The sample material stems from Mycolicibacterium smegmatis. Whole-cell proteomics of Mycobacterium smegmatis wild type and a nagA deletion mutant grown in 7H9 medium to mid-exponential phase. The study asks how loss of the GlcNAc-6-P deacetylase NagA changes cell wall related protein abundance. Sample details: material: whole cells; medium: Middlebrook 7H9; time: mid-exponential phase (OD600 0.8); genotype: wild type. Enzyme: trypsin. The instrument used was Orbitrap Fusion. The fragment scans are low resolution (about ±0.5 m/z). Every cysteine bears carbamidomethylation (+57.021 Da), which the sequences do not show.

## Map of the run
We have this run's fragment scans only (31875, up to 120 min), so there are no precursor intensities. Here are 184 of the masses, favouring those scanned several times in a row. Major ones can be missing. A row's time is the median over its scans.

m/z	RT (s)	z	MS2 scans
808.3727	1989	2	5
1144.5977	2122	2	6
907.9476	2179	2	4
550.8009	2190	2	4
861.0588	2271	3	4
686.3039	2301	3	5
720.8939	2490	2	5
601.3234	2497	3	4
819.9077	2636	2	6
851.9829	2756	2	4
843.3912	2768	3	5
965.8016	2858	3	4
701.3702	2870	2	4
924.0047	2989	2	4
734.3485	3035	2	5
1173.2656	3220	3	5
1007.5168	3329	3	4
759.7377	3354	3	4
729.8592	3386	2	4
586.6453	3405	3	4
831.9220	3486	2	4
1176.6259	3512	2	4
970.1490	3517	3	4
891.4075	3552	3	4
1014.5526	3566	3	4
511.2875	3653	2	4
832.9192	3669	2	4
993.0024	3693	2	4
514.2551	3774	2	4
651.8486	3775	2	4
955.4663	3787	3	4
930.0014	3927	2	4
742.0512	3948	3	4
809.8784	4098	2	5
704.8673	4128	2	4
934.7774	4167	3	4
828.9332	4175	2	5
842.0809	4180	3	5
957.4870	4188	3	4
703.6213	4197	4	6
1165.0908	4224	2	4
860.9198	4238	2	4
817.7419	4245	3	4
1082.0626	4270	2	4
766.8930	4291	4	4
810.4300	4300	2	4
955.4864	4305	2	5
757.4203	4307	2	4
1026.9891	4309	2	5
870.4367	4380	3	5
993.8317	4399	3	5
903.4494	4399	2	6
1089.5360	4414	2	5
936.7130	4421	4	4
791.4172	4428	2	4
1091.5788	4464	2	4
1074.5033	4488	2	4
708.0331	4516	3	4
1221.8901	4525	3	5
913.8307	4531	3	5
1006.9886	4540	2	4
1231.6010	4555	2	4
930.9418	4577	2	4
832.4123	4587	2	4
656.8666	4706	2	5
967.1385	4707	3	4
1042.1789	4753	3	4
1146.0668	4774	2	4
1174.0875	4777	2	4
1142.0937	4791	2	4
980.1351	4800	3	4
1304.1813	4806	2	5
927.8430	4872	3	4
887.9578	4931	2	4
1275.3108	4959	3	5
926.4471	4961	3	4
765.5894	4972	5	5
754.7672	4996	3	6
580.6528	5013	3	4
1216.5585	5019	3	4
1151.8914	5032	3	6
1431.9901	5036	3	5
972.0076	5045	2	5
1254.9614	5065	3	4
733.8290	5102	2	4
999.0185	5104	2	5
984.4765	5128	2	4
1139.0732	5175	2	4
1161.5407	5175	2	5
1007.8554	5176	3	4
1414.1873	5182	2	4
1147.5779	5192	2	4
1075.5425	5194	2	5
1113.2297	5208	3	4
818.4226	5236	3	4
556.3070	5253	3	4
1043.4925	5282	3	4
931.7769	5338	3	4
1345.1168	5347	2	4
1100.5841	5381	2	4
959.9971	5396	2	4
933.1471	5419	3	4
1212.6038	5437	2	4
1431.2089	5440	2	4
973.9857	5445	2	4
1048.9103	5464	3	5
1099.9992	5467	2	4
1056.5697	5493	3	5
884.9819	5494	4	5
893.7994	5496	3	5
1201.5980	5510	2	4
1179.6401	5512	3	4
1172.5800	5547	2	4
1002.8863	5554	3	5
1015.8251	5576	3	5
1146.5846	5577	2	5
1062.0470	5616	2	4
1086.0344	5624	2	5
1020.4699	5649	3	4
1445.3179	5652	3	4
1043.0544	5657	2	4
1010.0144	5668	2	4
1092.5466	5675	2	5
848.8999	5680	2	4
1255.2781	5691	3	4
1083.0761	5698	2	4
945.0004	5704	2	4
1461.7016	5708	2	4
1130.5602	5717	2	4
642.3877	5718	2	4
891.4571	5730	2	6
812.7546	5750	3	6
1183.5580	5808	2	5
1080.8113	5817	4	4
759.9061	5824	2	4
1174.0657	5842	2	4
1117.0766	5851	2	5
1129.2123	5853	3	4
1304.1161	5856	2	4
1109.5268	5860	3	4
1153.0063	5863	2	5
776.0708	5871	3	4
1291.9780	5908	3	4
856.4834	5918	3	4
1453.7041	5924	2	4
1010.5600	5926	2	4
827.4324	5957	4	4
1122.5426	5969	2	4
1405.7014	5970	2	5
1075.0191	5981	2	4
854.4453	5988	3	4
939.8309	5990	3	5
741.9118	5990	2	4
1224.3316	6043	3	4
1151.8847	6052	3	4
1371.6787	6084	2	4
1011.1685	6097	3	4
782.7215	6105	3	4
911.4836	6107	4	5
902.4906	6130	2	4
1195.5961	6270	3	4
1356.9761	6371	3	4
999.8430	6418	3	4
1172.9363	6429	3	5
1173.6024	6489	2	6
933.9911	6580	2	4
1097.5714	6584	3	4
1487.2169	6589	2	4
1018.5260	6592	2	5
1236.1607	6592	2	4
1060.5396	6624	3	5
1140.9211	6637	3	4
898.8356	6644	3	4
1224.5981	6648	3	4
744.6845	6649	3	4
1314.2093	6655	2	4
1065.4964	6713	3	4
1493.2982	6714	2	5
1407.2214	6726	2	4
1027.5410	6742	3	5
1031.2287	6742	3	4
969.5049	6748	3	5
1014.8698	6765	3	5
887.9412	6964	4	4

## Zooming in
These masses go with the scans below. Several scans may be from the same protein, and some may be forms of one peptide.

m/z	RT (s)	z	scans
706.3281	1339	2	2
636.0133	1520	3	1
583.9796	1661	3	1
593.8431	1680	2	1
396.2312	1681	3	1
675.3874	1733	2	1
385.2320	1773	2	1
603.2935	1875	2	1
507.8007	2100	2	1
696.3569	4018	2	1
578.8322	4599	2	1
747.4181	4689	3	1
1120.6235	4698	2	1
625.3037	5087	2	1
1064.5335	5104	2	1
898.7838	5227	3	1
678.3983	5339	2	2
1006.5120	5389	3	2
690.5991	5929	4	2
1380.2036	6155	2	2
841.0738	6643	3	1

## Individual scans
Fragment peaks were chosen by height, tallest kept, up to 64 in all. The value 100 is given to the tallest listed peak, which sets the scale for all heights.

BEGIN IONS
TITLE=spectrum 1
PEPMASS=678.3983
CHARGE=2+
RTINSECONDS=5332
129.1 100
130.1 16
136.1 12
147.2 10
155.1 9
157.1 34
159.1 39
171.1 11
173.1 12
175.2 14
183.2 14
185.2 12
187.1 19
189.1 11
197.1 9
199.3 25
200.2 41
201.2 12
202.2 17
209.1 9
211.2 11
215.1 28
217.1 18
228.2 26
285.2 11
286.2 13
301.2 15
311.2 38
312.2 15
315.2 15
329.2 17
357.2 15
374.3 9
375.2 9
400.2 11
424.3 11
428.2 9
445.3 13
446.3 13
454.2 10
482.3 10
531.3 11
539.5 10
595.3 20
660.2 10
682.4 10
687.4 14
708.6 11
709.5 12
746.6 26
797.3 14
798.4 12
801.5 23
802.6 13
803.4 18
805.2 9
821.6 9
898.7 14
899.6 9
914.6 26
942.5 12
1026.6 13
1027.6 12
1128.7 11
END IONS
Marked peaks: 147.2 y1 +K, 374.3 y3 +NI, 445.3 y4 +A, 315.2 y6 2+ +AI, 801.5 y8 +GD, 914.6 y9 +I, 1128.7 y11 +TI, 228.2 b2 +NL, 329.2 b3 +T, 129.1 y1-H2O, 357.2 y3-NH3, 211.2 b2-NH3, 311.2 b3-H2O, 424.3 b4-H2O, 595.3 b6-NH3, 709.5 b7-H2O, 200.2 a2, 301.2 a3, 802.6 y8 iso1
Ranking: {"NLTIIGDAIANIK": 0.99}
From: DNA polymerase III subunit alpha (dnaE1, I7FDH2)

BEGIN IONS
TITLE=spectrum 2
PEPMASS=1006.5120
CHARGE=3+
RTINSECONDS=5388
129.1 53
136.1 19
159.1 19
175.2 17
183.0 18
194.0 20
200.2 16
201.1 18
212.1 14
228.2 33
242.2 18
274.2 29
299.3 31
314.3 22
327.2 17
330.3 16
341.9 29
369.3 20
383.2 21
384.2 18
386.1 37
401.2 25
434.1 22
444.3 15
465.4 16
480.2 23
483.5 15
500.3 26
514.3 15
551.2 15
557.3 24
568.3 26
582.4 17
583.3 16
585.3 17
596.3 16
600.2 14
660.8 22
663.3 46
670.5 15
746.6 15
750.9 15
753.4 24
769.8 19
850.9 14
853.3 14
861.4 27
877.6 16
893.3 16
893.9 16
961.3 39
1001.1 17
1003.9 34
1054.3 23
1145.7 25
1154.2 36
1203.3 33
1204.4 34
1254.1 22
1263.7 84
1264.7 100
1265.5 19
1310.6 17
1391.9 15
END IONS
Marked peaks: 175.2 y1 +R, 274.2 y2 +V, 663.3 y5 +PYE, 877.6 y7 +TI, 1263.7 y11, 753.4 y13 2+ +LK, 861.4 y15 2+ +TD, 961.3 y17 2+ +TV, 1054.3 y18 2+ +W, 1203.3 y21 2+ +VQA, 1310.6 y23 2+ +DV, 228.2 b2 +LN, 514.3 b5 +NGD, 596.3 b6-NH3, 200.2 a2, 314.3 a3, 585.3 a6, 136.1 imm. Y, 159.1 imm. W
Ranking: {"LNNGDVVQAWTVTDLKPSSDTIPYEVR": 0.99}
From: MPT63-like domain-containing protein (MSMEI_5264, I7G7L1)

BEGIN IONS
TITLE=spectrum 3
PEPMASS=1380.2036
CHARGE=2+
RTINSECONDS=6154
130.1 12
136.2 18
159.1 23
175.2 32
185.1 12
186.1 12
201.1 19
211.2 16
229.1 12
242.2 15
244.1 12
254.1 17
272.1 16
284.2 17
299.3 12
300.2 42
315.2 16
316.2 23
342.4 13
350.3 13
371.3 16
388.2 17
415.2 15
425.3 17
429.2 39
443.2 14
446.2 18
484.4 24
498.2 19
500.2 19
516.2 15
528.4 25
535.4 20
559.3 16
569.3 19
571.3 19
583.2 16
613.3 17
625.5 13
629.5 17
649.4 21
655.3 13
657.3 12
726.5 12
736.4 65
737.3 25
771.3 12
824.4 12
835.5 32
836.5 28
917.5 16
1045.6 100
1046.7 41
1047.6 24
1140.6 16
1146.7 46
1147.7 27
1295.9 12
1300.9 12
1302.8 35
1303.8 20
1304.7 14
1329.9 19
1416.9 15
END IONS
Marked peaks: 175.2 y1 +R, 388.2 y3 +NV, 535.4 y4 +F, 649.4 y5 +N, 736.4 y6 +S, 835.5 y7 +V, 1045.6 y9 +PI, 1146.7 y10 +T, 1416.9 y13 +GNV, 300.2 b2 +LW, 429.2 b3 +E, 528.4 b4 +V, 629.5 b5 +T, 371.3 y3-NH3, 159.1 imm. W, 737.3 y6 iso1, 1046.7 y9 iso1, 1147.7 y10 iso1
Ranking: {"LWEVTATDEAVQGNVTPIVSNFNVR": 0.99}
From: MPT63-like domain-containing protein (MSMEI_5264, I7G7L1)

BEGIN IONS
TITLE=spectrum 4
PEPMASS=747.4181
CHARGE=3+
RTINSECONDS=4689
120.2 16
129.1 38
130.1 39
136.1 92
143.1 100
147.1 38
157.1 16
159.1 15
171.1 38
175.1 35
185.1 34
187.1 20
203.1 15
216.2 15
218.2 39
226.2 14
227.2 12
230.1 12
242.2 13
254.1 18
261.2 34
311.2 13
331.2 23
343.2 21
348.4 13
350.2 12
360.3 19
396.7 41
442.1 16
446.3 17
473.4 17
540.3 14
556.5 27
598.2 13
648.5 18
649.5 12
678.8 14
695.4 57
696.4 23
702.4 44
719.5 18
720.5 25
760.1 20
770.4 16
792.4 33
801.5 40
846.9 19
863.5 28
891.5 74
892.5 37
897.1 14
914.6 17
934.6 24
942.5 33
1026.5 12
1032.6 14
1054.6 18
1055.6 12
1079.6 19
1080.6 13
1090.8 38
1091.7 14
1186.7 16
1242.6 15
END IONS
Marked peaks: 147.1 y1 +K, 261.2 y2 +N, 360.3 y3 +V, 473.4 y4 +L, 702.4 y6 +TQ, 801.5 y7 +V, 914.6 y8 +L, 1186.7 y11 +GSQ, 254.1 b2 +RP, 695.4 b6, 348.4 b6 2+, 792.4 b7 +P, 396.7 b7 2+, 891.5 b8 +V, 446.3 b8 2+, 1054.6 b9 +Y, 720.5 b13 2+, 770.4 b14 2+ +V, 130.1 y1-NH3, 343.2 y3-NH3, 350.2 b3-NH3, 226.2 a2, 863.5 a8, 129.1 a1 or y1-H2O, 556.5 b10 2+ or y10-H2O 2+, 136.1 imm. Y, 696.4 b6 iso1, 892.5 b8 iso1, 1055.6 b9 iso1
Ranking: {"RPLVNDPVYGSQLVTQLVNK": 0.99}
From: Small ribosomal subunit protein uS7 (rpsG, A0QS97)

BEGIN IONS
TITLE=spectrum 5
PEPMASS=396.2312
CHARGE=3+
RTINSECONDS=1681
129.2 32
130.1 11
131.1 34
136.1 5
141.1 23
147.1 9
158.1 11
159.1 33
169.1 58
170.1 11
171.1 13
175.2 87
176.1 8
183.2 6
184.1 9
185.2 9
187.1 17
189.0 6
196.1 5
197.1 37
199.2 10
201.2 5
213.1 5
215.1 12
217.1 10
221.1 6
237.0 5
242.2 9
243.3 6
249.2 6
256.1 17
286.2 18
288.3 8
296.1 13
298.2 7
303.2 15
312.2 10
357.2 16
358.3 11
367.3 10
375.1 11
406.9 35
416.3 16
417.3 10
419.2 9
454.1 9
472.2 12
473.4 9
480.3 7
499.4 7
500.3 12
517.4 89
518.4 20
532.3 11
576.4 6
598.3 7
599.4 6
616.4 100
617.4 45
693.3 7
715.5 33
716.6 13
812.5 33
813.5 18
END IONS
Marked peaks: 175.2 y1 +R, 303.2 y2 +K, 416.3 y3 +L, 517.4 y4 +T, 616.4 y5 +V, 715.5 y6 +V, 812.5 y7 +P, 406.9 y7 2+, 159.1 b2 +TG, 375.1 b4 +TD, 472.2 b5 +P, 158.1 y1-NH3, 499.4 y4-H2O, 500.3 y4-NH3, 141.1 b2-H2O, 242.2 b3-H2O, 357.2 b4-H2O, 131.1 a2, 286.2 b6 2+ or y2-NH3, 518.4 y4 iso1, 617.4 y5 iso1, 716.6 y6 iso1, 813.5 y7 iso1
Ranking: {"TGTDPVVTLKR": 0.99}
From: Small ribosomal subunit protein uS7 (rpsG, A0QS97)

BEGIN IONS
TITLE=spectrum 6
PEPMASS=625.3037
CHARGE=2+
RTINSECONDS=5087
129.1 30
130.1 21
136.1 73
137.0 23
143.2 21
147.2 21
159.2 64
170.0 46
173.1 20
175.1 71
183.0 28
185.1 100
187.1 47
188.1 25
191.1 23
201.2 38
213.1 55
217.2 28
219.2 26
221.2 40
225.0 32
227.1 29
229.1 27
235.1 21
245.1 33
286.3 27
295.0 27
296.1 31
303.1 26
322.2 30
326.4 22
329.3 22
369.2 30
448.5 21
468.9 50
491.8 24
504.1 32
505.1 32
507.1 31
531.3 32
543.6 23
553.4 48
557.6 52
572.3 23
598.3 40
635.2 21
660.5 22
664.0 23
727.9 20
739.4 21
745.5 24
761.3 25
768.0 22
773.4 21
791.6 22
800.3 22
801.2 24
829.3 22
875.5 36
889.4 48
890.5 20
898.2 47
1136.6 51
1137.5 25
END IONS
Marked peaks: 175.1 y1 +R, 322.2 y2 +F, 598.3 y4 +EF, 761.3 y5 +Y, 875.5 y6 +N, 1136.6 y9 +GGF, 143.2 a2, 136.1 imm. Y, 1137.5 y9 iso1
Ranking: {"IGGFNYEFFR": 0.99}
From: Dipeptidyl aminopeptidase/acylaminoacyl peptidase (MSMEI_3968, I7GB93)

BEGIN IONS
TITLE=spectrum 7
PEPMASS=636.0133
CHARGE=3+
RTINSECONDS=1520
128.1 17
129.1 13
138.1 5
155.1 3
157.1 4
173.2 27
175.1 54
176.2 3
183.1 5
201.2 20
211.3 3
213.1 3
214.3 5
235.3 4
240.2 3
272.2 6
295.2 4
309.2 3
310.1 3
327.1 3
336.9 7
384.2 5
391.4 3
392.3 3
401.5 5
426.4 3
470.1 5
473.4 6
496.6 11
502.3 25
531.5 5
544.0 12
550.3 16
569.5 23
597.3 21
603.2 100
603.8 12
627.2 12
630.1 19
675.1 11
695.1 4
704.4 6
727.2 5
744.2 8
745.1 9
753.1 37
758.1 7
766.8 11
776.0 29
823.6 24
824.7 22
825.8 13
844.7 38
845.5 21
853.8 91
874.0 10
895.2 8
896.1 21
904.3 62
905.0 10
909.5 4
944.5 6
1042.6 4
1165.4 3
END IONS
Marked peaks: 175.1 y1 +R, 272.2 y4 2+ +LVR, 336.9 y5 2+ +E, 544.0 y8 2+ +REE, 704.4 y11 2+ +HAI, 753.1 y12 2+ +P, 502.3 y12 3+, 853.8 y15 2+ +GGS, 569.5 y15 3+, 904.3 y16 2+ +T, 603.2 y16 3+, 201.2 b2 +VT, 157.1 y1-H2O, 844.7 y15-H2O 2+, 183.1 b2-H2O, 240.2 b3-H2O, 384.2 b5-H2O, 173.2 a2, 630.1 precursor-H2O 3+
Ranking: {"VTGGSPHAIREEELVRR": 0.99}
From: MurNAc-LAA domain-containing protein (MSMEI_6744, I7FPF9)

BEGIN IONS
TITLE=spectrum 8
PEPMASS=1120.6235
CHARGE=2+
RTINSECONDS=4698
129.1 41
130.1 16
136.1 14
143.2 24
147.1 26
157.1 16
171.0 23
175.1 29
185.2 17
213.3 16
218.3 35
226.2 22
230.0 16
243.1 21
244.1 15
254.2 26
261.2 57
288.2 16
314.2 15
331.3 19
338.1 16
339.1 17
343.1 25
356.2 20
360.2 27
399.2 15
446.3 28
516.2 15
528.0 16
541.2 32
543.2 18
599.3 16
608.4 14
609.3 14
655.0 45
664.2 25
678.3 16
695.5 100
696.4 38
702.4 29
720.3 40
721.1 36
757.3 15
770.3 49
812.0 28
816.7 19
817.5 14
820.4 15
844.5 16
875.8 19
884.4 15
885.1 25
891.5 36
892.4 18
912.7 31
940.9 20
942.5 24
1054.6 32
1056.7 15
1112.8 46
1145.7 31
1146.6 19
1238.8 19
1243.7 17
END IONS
Same neutral mass as scan 4, in a different charge state and at about the same time. The peaks in common include that scan's b6, b8, b9, b13 2+, y1, y2, y3 and y6.
Marked peaks: 147.1 y1 +K, 261.2 y2 +N, 360.2 y3 +V, 702.4 y6 +TQL, 254.2 b2 +RP, 695.5 b6, 891.5 b8 +PV, 1054.6 b9 +Y, 720.3 b13 2+, 820.4 b15 2+ +VT, 884.4 b16 2+ +Q, 243.1 y2-H2O, 678.3 b6-NH3, 226.2 a2, 129.1 a1 or y1-H2O, 136.1 imm. Y, 696.4 b6 iso1, 892.4 b8 iso1
Ranking: {"RPLVNDPVYGSQLVTQLVNK": 0.99}
From: Small ribosomal subunit protein uS7 (rpsG, A0QS97)

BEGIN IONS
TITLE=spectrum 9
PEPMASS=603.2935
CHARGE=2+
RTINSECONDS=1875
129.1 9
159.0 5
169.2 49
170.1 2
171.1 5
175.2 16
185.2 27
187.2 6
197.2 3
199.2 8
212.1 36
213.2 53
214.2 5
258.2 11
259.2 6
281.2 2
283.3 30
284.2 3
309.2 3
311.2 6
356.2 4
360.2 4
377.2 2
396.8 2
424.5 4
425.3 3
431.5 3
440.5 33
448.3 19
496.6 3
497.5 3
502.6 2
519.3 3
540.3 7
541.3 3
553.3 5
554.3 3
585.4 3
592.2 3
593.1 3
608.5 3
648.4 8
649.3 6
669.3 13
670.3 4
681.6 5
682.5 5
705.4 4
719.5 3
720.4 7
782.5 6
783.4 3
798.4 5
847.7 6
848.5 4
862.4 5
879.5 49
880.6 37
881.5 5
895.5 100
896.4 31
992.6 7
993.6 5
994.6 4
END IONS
Marked peaks: 175.2 y1 +R, 377.2 y3 +TT, 540.3 y4 +Y, 669.3 y5 +E, 798.4 y6 +E, 895.5 y7 +P, 448.3 y7 2+, 212.1 b3 +GGP, 311.2 b4 +V, 258.2 y2-H2O, 360.2 y3-NH3, 519.3 b6-H2O, 648.4 b7-H2O, 283.3 a4, 670.3 y5 iso1, 896.4 y7 iso1
Ranking: {"GGPVPEEYTTR": 0.99}
From: DNA polymerase III subunit alpha (dnaE1, I7FDH2)

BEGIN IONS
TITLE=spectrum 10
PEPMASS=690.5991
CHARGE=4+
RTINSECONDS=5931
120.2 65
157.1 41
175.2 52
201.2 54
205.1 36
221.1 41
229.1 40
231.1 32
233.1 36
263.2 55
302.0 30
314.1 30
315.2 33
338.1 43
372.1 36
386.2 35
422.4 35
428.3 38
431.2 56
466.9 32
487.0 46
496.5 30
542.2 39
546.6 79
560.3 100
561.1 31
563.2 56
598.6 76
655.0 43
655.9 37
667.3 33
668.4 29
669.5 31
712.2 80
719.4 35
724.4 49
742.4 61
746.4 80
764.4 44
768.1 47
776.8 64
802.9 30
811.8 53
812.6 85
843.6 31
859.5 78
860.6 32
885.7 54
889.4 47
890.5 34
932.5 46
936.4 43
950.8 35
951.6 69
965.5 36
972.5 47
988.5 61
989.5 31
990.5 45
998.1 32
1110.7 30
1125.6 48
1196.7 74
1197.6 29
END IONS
Marked peaks: 175.2 y1 +R, 431.2 y4 +QAG, 560.3 y5 +E, 746.4 y7 +SV, 859.5 y8 +L, 988.5 y9 +E, 1125.6 y10 +H, 1196.7 y11 +A, 712.2 y13 2+ +LL, 776.8 y14 2+ +E, 885.7 y16 2+ +FA, 386.2 b3 +NDR, 742.4 b7, 889.4 b8 +F, 990.5 b9 +T, 669.5 b12 2+ +FAE, 157.1 y1-H2O, 802.9 y15-H2O 2+, 724.4 b7-H2O, 120.2 imm. F, 860.6 y8 iso1, 890.5 b8 iso1, 989.5 y9 iso1, 1197.6 y11 iso1
Ranking: {"NDRPTGTFTFAELLAHELSVEQAGR": 0.99}
From: MurNAc-LAA domain-containing protein (MSMEI_6744, I7FPF9)

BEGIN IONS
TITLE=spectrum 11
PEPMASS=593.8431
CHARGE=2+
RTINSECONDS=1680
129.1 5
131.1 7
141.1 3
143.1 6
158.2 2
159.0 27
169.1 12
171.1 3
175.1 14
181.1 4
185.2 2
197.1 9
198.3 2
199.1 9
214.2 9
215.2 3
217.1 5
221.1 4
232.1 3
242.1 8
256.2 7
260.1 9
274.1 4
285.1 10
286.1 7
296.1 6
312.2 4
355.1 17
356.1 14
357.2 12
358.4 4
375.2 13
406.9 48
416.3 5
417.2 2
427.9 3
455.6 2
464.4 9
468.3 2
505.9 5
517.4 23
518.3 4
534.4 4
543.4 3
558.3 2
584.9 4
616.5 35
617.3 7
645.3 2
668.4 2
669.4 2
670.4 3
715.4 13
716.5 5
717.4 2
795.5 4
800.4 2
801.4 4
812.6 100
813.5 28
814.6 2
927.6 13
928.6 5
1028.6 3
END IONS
Same neutral mass as scan 5, in a different charge state and at about the same time. Shared peaks include scan 5's b4, y1, y3, y4, y5, y6, y7 and y7 2+.
Marked peaks: 175.1 y1 +R, 416.3 y3 +LK, 517.4 y4 +T, 616.5 y5 +V, 715.4 y6 +V, 812.6 y7 +P, 406.9 y7 2+, 927.6 y8 +D, 464.4 y8 2+, 1028.6 y9 +T, 159.0 b2 +TG, 260.1 b3 +T, 375.2 b4 +D, 670.4 b7 +PVV, 158.2 y1-NH3, 795.5 y7-NH3, 141.1 b2-H2O, 242.1 b3-H2O, 131.1 a2, 232.1 a3, 584.9 precursor-H2O 2+, 417.2 y3 iso1, 518.3 y4 iso1, 617.3 y5 iso1, 716.5 y6 iso1, 813.5 y7 iso1, 928.6 y8 iso1
Ranking: {"TGTDPVVTLKR": 0.99}
From: Small ribosomal subunit protein uS7 (rpsG, A0QS97)

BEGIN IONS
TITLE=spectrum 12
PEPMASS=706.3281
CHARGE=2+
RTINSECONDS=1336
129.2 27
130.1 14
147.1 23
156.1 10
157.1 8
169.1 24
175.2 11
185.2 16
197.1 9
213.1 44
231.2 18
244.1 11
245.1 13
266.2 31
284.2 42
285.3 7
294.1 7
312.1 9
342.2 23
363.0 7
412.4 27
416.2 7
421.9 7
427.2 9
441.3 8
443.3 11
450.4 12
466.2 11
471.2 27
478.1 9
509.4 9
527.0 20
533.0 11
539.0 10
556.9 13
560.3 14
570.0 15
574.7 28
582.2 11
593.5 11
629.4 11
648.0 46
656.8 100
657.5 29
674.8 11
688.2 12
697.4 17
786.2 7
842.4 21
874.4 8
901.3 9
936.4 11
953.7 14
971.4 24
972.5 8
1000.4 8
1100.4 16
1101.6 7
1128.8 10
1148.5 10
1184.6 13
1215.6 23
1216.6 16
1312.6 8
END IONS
Marked peaks: 147.1 y1 +K, 412.4 y3 +KH, 842.4 y6 +WED, 421.9 y6 2+, 971.4 y7 +E, 1100.4 y8 +E, 1215.6 y9 +D, 1312.6 y10 +P, 656.8 y10 2+, 197.1 b2 +VP, 312.1 b3 +D, 441.3 b4 +E, 570.0 b5 +E, 1000.4 b8 +WED, 129.2 y1-H2O, 266.2 y2-H2O, 648.0 y10-H2O 2+, 294.1 b3-H2O, 169.1 a2, 284.2 y2 or a3, 697.4 precursor-H2O 2+, 972.5 y7 iso1, 1101.6 y8 iso1, 1216.6 y9 iso1
Ranking: {"VPDEEWEDKHK": 0.99}
From: DNA polymerase III subunit alpha (dnaE1, I7FDH2)

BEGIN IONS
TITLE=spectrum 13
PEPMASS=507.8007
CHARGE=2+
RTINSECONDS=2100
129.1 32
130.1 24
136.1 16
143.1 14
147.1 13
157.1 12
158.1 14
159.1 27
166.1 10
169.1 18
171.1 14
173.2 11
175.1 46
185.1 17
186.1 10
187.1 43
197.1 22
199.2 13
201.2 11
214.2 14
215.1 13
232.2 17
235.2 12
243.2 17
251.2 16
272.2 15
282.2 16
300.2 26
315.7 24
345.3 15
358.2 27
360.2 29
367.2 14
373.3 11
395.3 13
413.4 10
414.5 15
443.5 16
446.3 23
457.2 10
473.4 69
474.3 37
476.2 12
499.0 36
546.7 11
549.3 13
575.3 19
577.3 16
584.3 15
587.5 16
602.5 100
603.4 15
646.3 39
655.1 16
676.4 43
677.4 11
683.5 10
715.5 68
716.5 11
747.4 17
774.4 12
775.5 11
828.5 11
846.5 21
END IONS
Marked peaks: 147.1 y1 +K, 360.2 y3 +GR, 473.4 y4 +I, 602.5 y5 +E, 715.5 y6 +L, 358.2 y6 2+, 828.5 y7 +L, 443.5 y8 2+ +G, 187.1 b2 +EG, 300.2 b3 +L, 129.1 y1-H2O, 169.1 b2-H2O, 282.2 b3-H2O, 395.3 b4-H2O, 159.1 a2, 272.2 a3, 499.0 precursor-H2O 2+, 603.4 y5 iso1, 716.5 y6 iso1
Ranking: {"EGLLEIGRK": 0.99}
From: DNA polymerase III subunit alpha (dnaE1, I7FDH2)

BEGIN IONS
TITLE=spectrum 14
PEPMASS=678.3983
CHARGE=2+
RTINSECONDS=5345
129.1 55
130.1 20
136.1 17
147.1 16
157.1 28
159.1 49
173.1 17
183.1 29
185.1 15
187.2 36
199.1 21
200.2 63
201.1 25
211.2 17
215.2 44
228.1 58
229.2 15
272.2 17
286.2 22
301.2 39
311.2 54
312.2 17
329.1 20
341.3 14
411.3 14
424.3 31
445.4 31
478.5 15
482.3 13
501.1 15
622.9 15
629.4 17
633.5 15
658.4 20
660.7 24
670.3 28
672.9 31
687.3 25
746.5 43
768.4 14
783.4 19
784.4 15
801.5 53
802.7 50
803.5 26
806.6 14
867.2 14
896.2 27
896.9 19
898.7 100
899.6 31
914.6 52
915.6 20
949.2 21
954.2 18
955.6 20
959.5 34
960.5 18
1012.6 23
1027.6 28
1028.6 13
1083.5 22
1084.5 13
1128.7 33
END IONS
Same precursor as scan 1 and at about the same time. Shared peaks include that scan's b2, b3, y1, y4, y8, y9 and y11.
Marked peaks: 147.1 y1 +K, 445.4 y4 +ANI, 629.4 y6 +AI, 801.5 y8 +GD, 914.6 y9 +I, 1027.6 y10 +I, 1128.7 y11 +T, 228.1 b2 +NL, 329.1 b3 +T, 129.1 y1-H2O, 211.2 b2-NH3, 311.2 b3-H2O, 424.3 b4-H2O, 200.2 a2, 301.2 a3, 915.6 y9 iso1, 1028.6 y10 iso1
Ranking: {"NLTIIGDAIANIK": 0.99}
From: DNA polymerase III subunit alpha (dnaE1, I7FDH2)

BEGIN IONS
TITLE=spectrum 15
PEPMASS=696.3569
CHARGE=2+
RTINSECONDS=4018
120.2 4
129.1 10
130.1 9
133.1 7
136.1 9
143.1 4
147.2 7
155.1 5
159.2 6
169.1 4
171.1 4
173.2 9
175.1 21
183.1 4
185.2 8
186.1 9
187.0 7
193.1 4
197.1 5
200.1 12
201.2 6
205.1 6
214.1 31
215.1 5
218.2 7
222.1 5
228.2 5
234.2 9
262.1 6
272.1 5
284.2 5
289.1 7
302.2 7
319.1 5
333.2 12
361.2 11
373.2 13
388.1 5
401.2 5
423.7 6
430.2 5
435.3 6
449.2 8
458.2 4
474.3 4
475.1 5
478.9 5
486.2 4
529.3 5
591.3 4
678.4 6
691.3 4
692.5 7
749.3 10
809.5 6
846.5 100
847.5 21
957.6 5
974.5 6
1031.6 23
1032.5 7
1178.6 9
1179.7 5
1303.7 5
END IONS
Marked peaks: 175.1 y1 +R, 474.3 y4 +IAD, 692.5 y6 +FA, 749.3 y7 +G, 846.5 y8 +P, 423.7 y8 2+, 974.5 y9 +Q, 1178.6 y11 +FG, 214.1 b2 +VN, 272.1 y2-H2O, 197.1 b2-NH3, 401.2 b4-NH3, 529.3 b5-NH3, 186.1 a2, 333.2 a3, 361.2 y3 or b3, 1031.6 y10 or b10, 120.2 imm. F, 1179.7 y11 iso1
Ranking: {"VNFGQPGFAIADR": 0.99}
From: DNA polymerase III subunit alpha (dnaE1, I7FDH2)

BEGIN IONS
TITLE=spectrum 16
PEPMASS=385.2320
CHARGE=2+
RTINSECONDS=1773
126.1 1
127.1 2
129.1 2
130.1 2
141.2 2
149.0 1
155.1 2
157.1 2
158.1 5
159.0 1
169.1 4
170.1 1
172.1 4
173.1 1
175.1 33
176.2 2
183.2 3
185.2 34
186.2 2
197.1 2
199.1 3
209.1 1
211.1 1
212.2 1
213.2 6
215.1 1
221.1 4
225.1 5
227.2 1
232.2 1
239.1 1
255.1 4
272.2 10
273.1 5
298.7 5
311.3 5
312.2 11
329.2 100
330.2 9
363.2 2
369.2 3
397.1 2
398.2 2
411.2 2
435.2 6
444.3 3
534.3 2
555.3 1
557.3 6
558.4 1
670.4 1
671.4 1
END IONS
Marked peaks: 175.1 y1 +R, 329.2 y3 +PG, 444.3 y4 +D, 557.3 y5 +I, 213.2 b2 +VI, 158.1 y1-NH3, 312.2 y3-NH3, 185.2 a2, 558.4 y5 iso1
Ranking: {"VIIDPGR": 0.95}
From: MurNAc-LAA domain-containing protein (MSMEI_6744, I7FPF9)

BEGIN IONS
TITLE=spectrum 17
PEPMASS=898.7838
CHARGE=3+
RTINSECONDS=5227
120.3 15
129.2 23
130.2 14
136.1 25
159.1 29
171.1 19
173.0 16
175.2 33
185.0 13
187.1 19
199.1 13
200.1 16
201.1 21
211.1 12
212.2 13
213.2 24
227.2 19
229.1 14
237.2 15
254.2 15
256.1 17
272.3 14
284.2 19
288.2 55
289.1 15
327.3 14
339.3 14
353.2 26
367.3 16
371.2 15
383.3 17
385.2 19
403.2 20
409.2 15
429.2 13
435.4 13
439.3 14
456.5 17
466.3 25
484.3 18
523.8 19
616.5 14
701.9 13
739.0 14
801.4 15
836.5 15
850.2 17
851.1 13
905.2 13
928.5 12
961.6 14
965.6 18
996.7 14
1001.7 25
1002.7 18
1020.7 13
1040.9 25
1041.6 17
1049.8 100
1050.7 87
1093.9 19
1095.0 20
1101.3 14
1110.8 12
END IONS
Marked peaks: 175.2 y1 +R, 288.2 y2 +I, 403.2 y3 +D, 1049.8 y19 2+, 171.1 b2 +LG, 284.2 b3 +I, 385.2 b4 +T, 484.3 b5 +V, 801.4 b15 2+, 367.3 b4-H2O, 256.1 a3
Ranking: {"LGITVLPPDVNESEHNFASVGDDIR": 0.90}
From: DNA polymerase III subunit alpha (dnaE1, I7FDH2)

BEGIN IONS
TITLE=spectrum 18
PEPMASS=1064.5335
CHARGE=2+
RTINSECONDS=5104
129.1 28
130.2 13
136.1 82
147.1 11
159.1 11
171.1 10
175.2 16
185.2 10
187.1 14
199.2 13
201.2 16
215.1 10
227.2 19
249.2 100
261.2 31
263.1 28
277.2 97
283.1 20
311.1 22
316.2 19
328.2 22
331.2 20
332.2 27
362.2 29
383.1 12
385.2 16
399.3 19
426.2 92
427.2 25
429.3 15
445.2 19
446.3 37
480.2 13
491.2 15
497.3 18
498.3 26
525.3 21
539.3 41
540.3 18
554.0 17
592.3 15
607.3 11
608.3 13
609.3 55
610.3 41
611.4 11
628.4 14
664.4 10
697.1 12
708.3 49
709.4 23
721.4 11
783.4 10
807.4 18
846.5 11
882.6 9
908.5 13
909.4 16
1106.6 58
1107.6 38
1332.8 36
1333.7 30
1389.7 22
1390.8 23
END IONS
Marked peaks: 147.1 y1 +K, 261.2 y3 +GG, 332.2 y4 +A, 446.3 y5 +N, 609.3 y6 +Y, 708.3 y7 +V, 807.4 y8 +V, 908.5 y9 +T, 1106.6 y11 +PT, 554.0 y11 2+, 1332.8 y13 +PE, 1389.7 y14 +G, 277.2 b2 +IY, 539.3 b4 +FD, 129.1 y1-H2O, 187.1 y2-NH3, 429.3 y5-NH3, 592.3 y6-NH3, 721.4 b6-H2O, 249.2 a2, 136.1 imm. Y, 540.3 b4 iso1, 709.4 y7 iso1, 1107.6 y11 iso1, 1333.7 y13 iso1, 1390.8 y14 iso1
Ranking: {"IYFDVTGPEPTTVVYNAGGK": 0.99}
From: MPT63-like domain-containing protein (MSMEI_5264, I7G7L1)

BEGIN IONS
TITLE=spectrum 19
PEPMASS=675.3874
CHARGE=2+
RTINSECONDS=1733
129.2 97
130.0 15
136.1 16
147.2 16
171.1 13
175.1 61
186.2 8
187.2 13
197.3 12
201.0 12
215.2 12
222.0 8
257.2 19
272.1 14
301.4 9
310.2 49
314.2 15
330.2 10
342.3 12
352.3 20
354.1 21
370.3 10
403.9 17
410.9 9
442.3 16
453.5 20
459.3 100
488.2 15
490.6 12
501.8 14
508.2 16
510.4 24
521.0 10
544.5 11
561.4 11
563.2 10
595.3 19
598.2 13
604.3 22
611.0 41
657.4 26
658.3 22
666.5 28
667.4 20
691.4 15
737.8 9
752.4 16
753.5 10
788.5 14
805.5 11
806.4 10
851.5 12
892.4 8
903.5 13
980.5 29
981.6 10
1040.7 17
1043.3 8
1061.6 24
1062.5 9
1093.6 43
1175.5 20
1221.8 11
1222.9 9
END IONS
Marked peaks: 147.2 y1 +K, 310.2 y2 +Y, 510.4 y4 +AE, 752.4 y6 +LE, 851.5 y7 +V, 980.5 y8 +E, 1093.6 y9 +L, 1221.8 y10 +K, 257.2 b2 +KK, 370.3 b3 +L, 1040.7 b9, 129.2 y1-H2O, 352.3 b3-H2O, 342.3 a3, 666.5 precursor-H2O 2+, 136.1 imm. Y, 753.5 y6 iso1, 981.6 y8 iso1, 1222.9 y10 iso1
Ranking: {"KKLEVLEAEYK": 0.99}
From: DNA polymerase III subunit alpha (dnaE1, I7FDH2)

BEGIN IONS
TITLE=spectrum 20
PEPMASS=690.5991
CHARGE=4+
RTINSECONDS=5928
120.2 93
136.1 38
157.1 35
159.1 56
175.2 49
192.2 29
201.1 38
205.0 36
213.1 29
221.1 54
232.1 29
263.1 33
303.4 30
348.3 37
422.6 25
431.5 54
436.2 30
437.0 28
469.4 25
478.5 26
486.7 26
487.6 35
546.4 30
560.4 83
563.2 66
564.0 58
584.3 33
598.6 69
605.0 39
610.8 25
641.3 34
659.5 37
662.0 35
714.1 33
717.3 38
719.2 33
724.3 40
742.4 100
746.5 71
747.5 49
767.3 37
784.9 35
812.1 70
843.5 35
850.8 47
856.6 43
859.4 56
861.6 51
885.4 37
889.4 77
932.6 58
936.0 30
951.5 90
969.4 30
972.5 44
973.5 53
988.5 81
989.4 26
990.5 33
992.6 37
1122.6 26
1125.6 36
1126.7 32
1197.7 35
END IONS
The same precursor as scan 10 and at about the same time. Shared peaks include scan 10's y1, y4, y5, y7, y8, y9, y10 and y16 2+.
Marked peaks: 175.2 y1 +R, 232.1 y2 +G, 303.4 y3 +A, 431.5 y4 +Q, 560.4 y5 +E, 659.5 y6 +V, 746.5 y7 +S, 859.4 y8 +L, 988.5 y9 +E, 1125.6 y10 +H, 812.1 y15 2+, 885.4 y16 2+ +F, 936.0 y17 2+ +T, 584.3 b5, 641.3 b6 +G, 742.4 b7 +T, 889.4 b8 +F, 990.5 b9 +T, 605.0 b11 2+ +FA, 213.1 b2-NH3, 469.4 y13-H2O 3+ or y13-NH3 3+, 120.2 imm. F, 989.4 y9 iso1, 1126.7 y10 iso1
Ranking: {"NDRPTGTFTFAELLAHELSVEQAGR": 0.99}
From: MurNAc-LAA domain-containing protein (MSMEI_6744, I7FPF9)

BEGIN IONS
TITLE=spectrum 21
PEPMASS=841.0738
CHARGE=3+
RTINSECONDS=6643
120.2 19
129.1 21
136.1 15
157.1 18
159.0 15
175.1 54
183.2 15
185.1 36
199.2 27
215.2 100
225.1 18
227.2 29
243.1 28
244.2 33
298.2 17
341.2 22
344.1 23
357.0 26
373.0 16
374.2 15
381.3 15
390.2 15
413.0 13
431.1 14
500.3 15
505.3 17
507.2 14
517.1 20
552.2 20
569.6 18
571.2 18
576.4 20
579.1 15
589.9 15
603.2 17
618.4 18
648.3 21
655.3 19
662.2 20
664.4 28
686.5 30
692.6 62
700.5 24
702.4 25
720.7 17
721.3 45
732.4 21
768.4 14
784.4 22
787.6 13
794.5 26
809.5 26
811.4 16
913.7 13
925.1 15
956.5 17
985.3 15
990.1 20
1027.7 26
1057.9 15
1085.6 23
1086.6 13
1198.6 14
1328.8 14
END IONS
Marked peaks: 175.1 y1 +R, 702.4 y6, 1085.6 y9 +MDH, 1198.6 y10 +L, 664.4 y11 2+ +E, 721.3 y12 2+ +L, 794.5 y13 2+ +F, 925.1 y15 2+ +NF, 692.6 y17 3+ +PE, 243.1 b2 +EI, 390.2 b3 +F, 784.4 b13 2+, 157.1 y1-H2O, 686.5 y17-H2O 3+, 225.1 b2-H2O, 215.2 a2, 655.3 b6-H2O or y11-H2O 2+, 120.2 imm. F, 1086.6 y9 iso1
Ranking: {"EIFGPENFFLELMDHGLDIER": 0.99}
From: DNA polymerase III subunit alpha (dnaE1, I7FDH2)

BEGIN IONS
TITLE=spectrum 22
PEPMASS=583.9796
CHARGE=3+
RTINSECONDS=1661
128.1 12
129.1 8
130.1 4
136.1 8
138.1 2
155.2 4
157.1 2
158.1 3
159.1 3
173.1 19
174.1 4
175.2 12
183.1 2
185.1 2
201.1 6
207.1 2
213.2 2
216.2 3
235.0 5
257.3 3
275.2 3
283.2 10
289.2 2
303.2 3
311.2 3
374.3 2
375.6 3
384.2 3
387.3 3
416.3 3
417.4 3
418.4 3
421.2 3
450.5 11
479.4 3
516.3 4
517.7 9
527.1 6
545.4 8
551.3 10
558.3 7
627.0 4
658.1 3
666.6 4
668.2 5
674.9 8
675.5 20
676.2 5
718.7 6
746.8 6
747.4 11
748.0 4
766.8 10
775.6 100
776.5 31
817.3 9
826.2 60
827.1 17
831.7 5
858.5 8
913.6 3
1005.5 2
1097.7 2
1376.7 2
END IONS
Relative to scan 7, the neutral mass is about 156.10 Da lighter. Shared peaks include scan 7's b2 and y1. Shifted by that mass, divided by the ion's charge: scan 7's y12 2+ to 674.9 (y11 2+ here), y12 3+ to 450.5 (y11 3+ here), y15 2+ to 775.6 (y14 2+ here), y15 3+ to 517.7 (y14 3+ here), y16 2+ to 826.2 (y15 2+ here).
Marked peaks: 175.2 y1 +R, 387.3 y3 +LV, 516.3 y4 +E, 674.9 y11 2+, 450.5 y11 3+, 718.7 y12 2+ +S, 775.6 y14 2+ +GG, 517.7 y14 3+, 826.2 y15 2+ +T, 551.3 y15 3+, 201.1 b2 +VT, 157.1 y1-H2O, 257.3 y2-NH3, 183.1 b2-H2O, 384.2 b5-H2O, 173.1 a2, 766.8 y14-H2O 2+ or y14-NH3 2+, 817.3 y15-H2O 2+ or y15-NH3 2+
Ranking: {"VTGGSPHAIREEELVR": 0.99}
From: MurNAc-LAA domain-containing protein (MSMEI_6744, I7FPF9)

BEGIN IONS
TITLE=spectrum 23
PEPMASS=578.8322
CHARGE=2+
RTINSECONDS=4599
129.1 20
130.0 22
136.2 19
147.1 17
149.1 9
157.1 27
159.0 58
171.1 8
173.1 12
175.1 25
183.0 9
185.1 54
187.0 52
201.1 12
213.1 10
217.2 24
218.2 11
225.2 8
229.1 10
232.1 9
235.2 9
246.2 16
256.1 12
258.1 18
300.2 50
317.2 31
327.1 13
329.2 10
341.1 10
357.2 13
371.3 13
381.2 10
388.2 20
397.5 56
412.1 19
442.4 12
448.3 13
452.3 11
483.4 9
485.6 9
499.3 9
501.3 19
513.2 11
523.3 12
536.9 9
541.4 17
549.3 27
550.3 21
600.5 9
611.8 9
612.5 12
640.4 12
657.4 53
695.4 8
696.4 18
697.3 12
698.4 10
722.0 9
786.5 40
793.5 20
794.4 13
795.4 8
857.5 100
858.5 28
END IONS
Marked peaks: 147.1 y1 +K, 246.2 y2 +V, 317.2 y3 +A, 388.2 y4 +A, 501.3 y5 +L, 600.5 y6 +V, 657.4 y7 +G, 329.2 y7 2+, 786.5 y8 +E, 857.5 y9 +A, 187.0 b2 +DA, 300.2 b3 +I, 129.1 y1-H2O, 229.1 y2-NH3, 640.4 y7-NH3, 159.0 a2, 371.3 b4 or y4-NH3, 858.5 y9 iso1
Ranking: {"DAIAEGVLAAVK": 0.99}
From: MurNAc-LAA domain-containing protein (MSMEI_6744, I7FPF9)

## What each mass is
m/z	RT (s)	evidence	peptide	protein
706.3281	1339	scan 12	VPDEEWEDKHK	dnaE1
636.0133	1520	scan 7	VTGGSPHAIREEELVRR	MurNAc-LAA domain-containing protein (I7FPF9)
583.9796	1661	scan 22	VTGGSPHAIREEELVR	MurNAc-LAA domain-containing protein (I7FPF9)
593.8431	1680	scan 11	TGTDPVVTLKR	rpsG
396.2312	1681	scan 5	TGTDPVVTLKR	rpsG
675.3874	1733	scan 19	KKLEVLEAEYK	dnaE1
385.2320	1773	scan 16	VIIDPGR	MurNAc-LAA domain-containing protein (I7FPF9)
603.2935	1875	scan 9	GGPVPEEYTTR	dnaE1
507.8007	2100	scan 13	EGLLEIGRK	dnaE1
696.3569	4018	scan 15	VNFGQPGFAIADR	dnaE1
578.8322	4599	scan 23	DAIAEGVLAAVK	MurNAc-LAA domain-containing protein (I7FPF9)
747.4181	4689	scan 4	RPLVNDPVYGSQLVTQLVNK	rpsG
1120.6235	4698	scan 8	RPLVNDPVYGSQLVTQLVNK	rpsG
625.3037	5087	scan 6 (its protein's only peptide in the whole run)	IGGFNYEFFR	Dipeptidyl aminopeptidase/acylaminoacyl peptidase (I7GB93) (rests on one peptide)
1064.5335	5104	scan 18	IYFDVTGPEPTTVVYNAGGK	MPT63-like domain-containing protein (I7G7L1)
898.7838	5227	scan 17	LGITVLPPDVNESEHNFASVGDDIR	dnaE1
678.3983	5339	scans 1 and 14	NLTIIGDAIANIK	dnaE1
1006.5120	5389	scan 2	LNNGDVVQAWTVTDLKPSSDTIPYEVR	MPT63-like domain-containing protein (I7G7L1)
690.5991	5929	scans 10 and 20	NDRPTGTFTFAELLAHELSVEQAGR	MurNAc-LAA domain-containing protein (I7FPF9)
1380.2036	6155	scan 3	LWEVTATDEAVQGNVTPIVSNFNVR	MPT63-like domain-containing protein (I7G7L1)
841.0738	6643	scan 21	EIFGPENFFLELMDHGLDIER	dnaE1

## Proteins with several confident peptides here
- Scans 1, 9, 12, 13, 14, 15, 17, 19 and 21: 8 peptides of DNA polymerase III subunit alpha (dnaE1, I7FDH2). These scans cover residues 186-206, 210-218, 337-347, 471-483, 596-608, 745-755, 837-861 and 969-979 of its 1184 residues.
- Scans 2, 3 and 18: 3 peptides of MPT63-like domain-containing protein (MSMEI_5264, I7G7L1). These scans cover residues 48-74, 77-101 and 135-154 of its 346 residues.
- Scans 4, 5, 8 and 11: 2 peptides of Small ribosomal subunit protein uS7 (rpsG, A0QS97). These scans cover residues 10-29 and 54-64 of its 156 residues.
- Scans 7, 10, 16, 20, 22 and 23: 5 peptides of MurNAc-LAA domain-containing protein (MSMEI_6744, I7FPF9). These scans cover residues 169-185, 195-201, 361-372 and 380-404 of its 406 residues.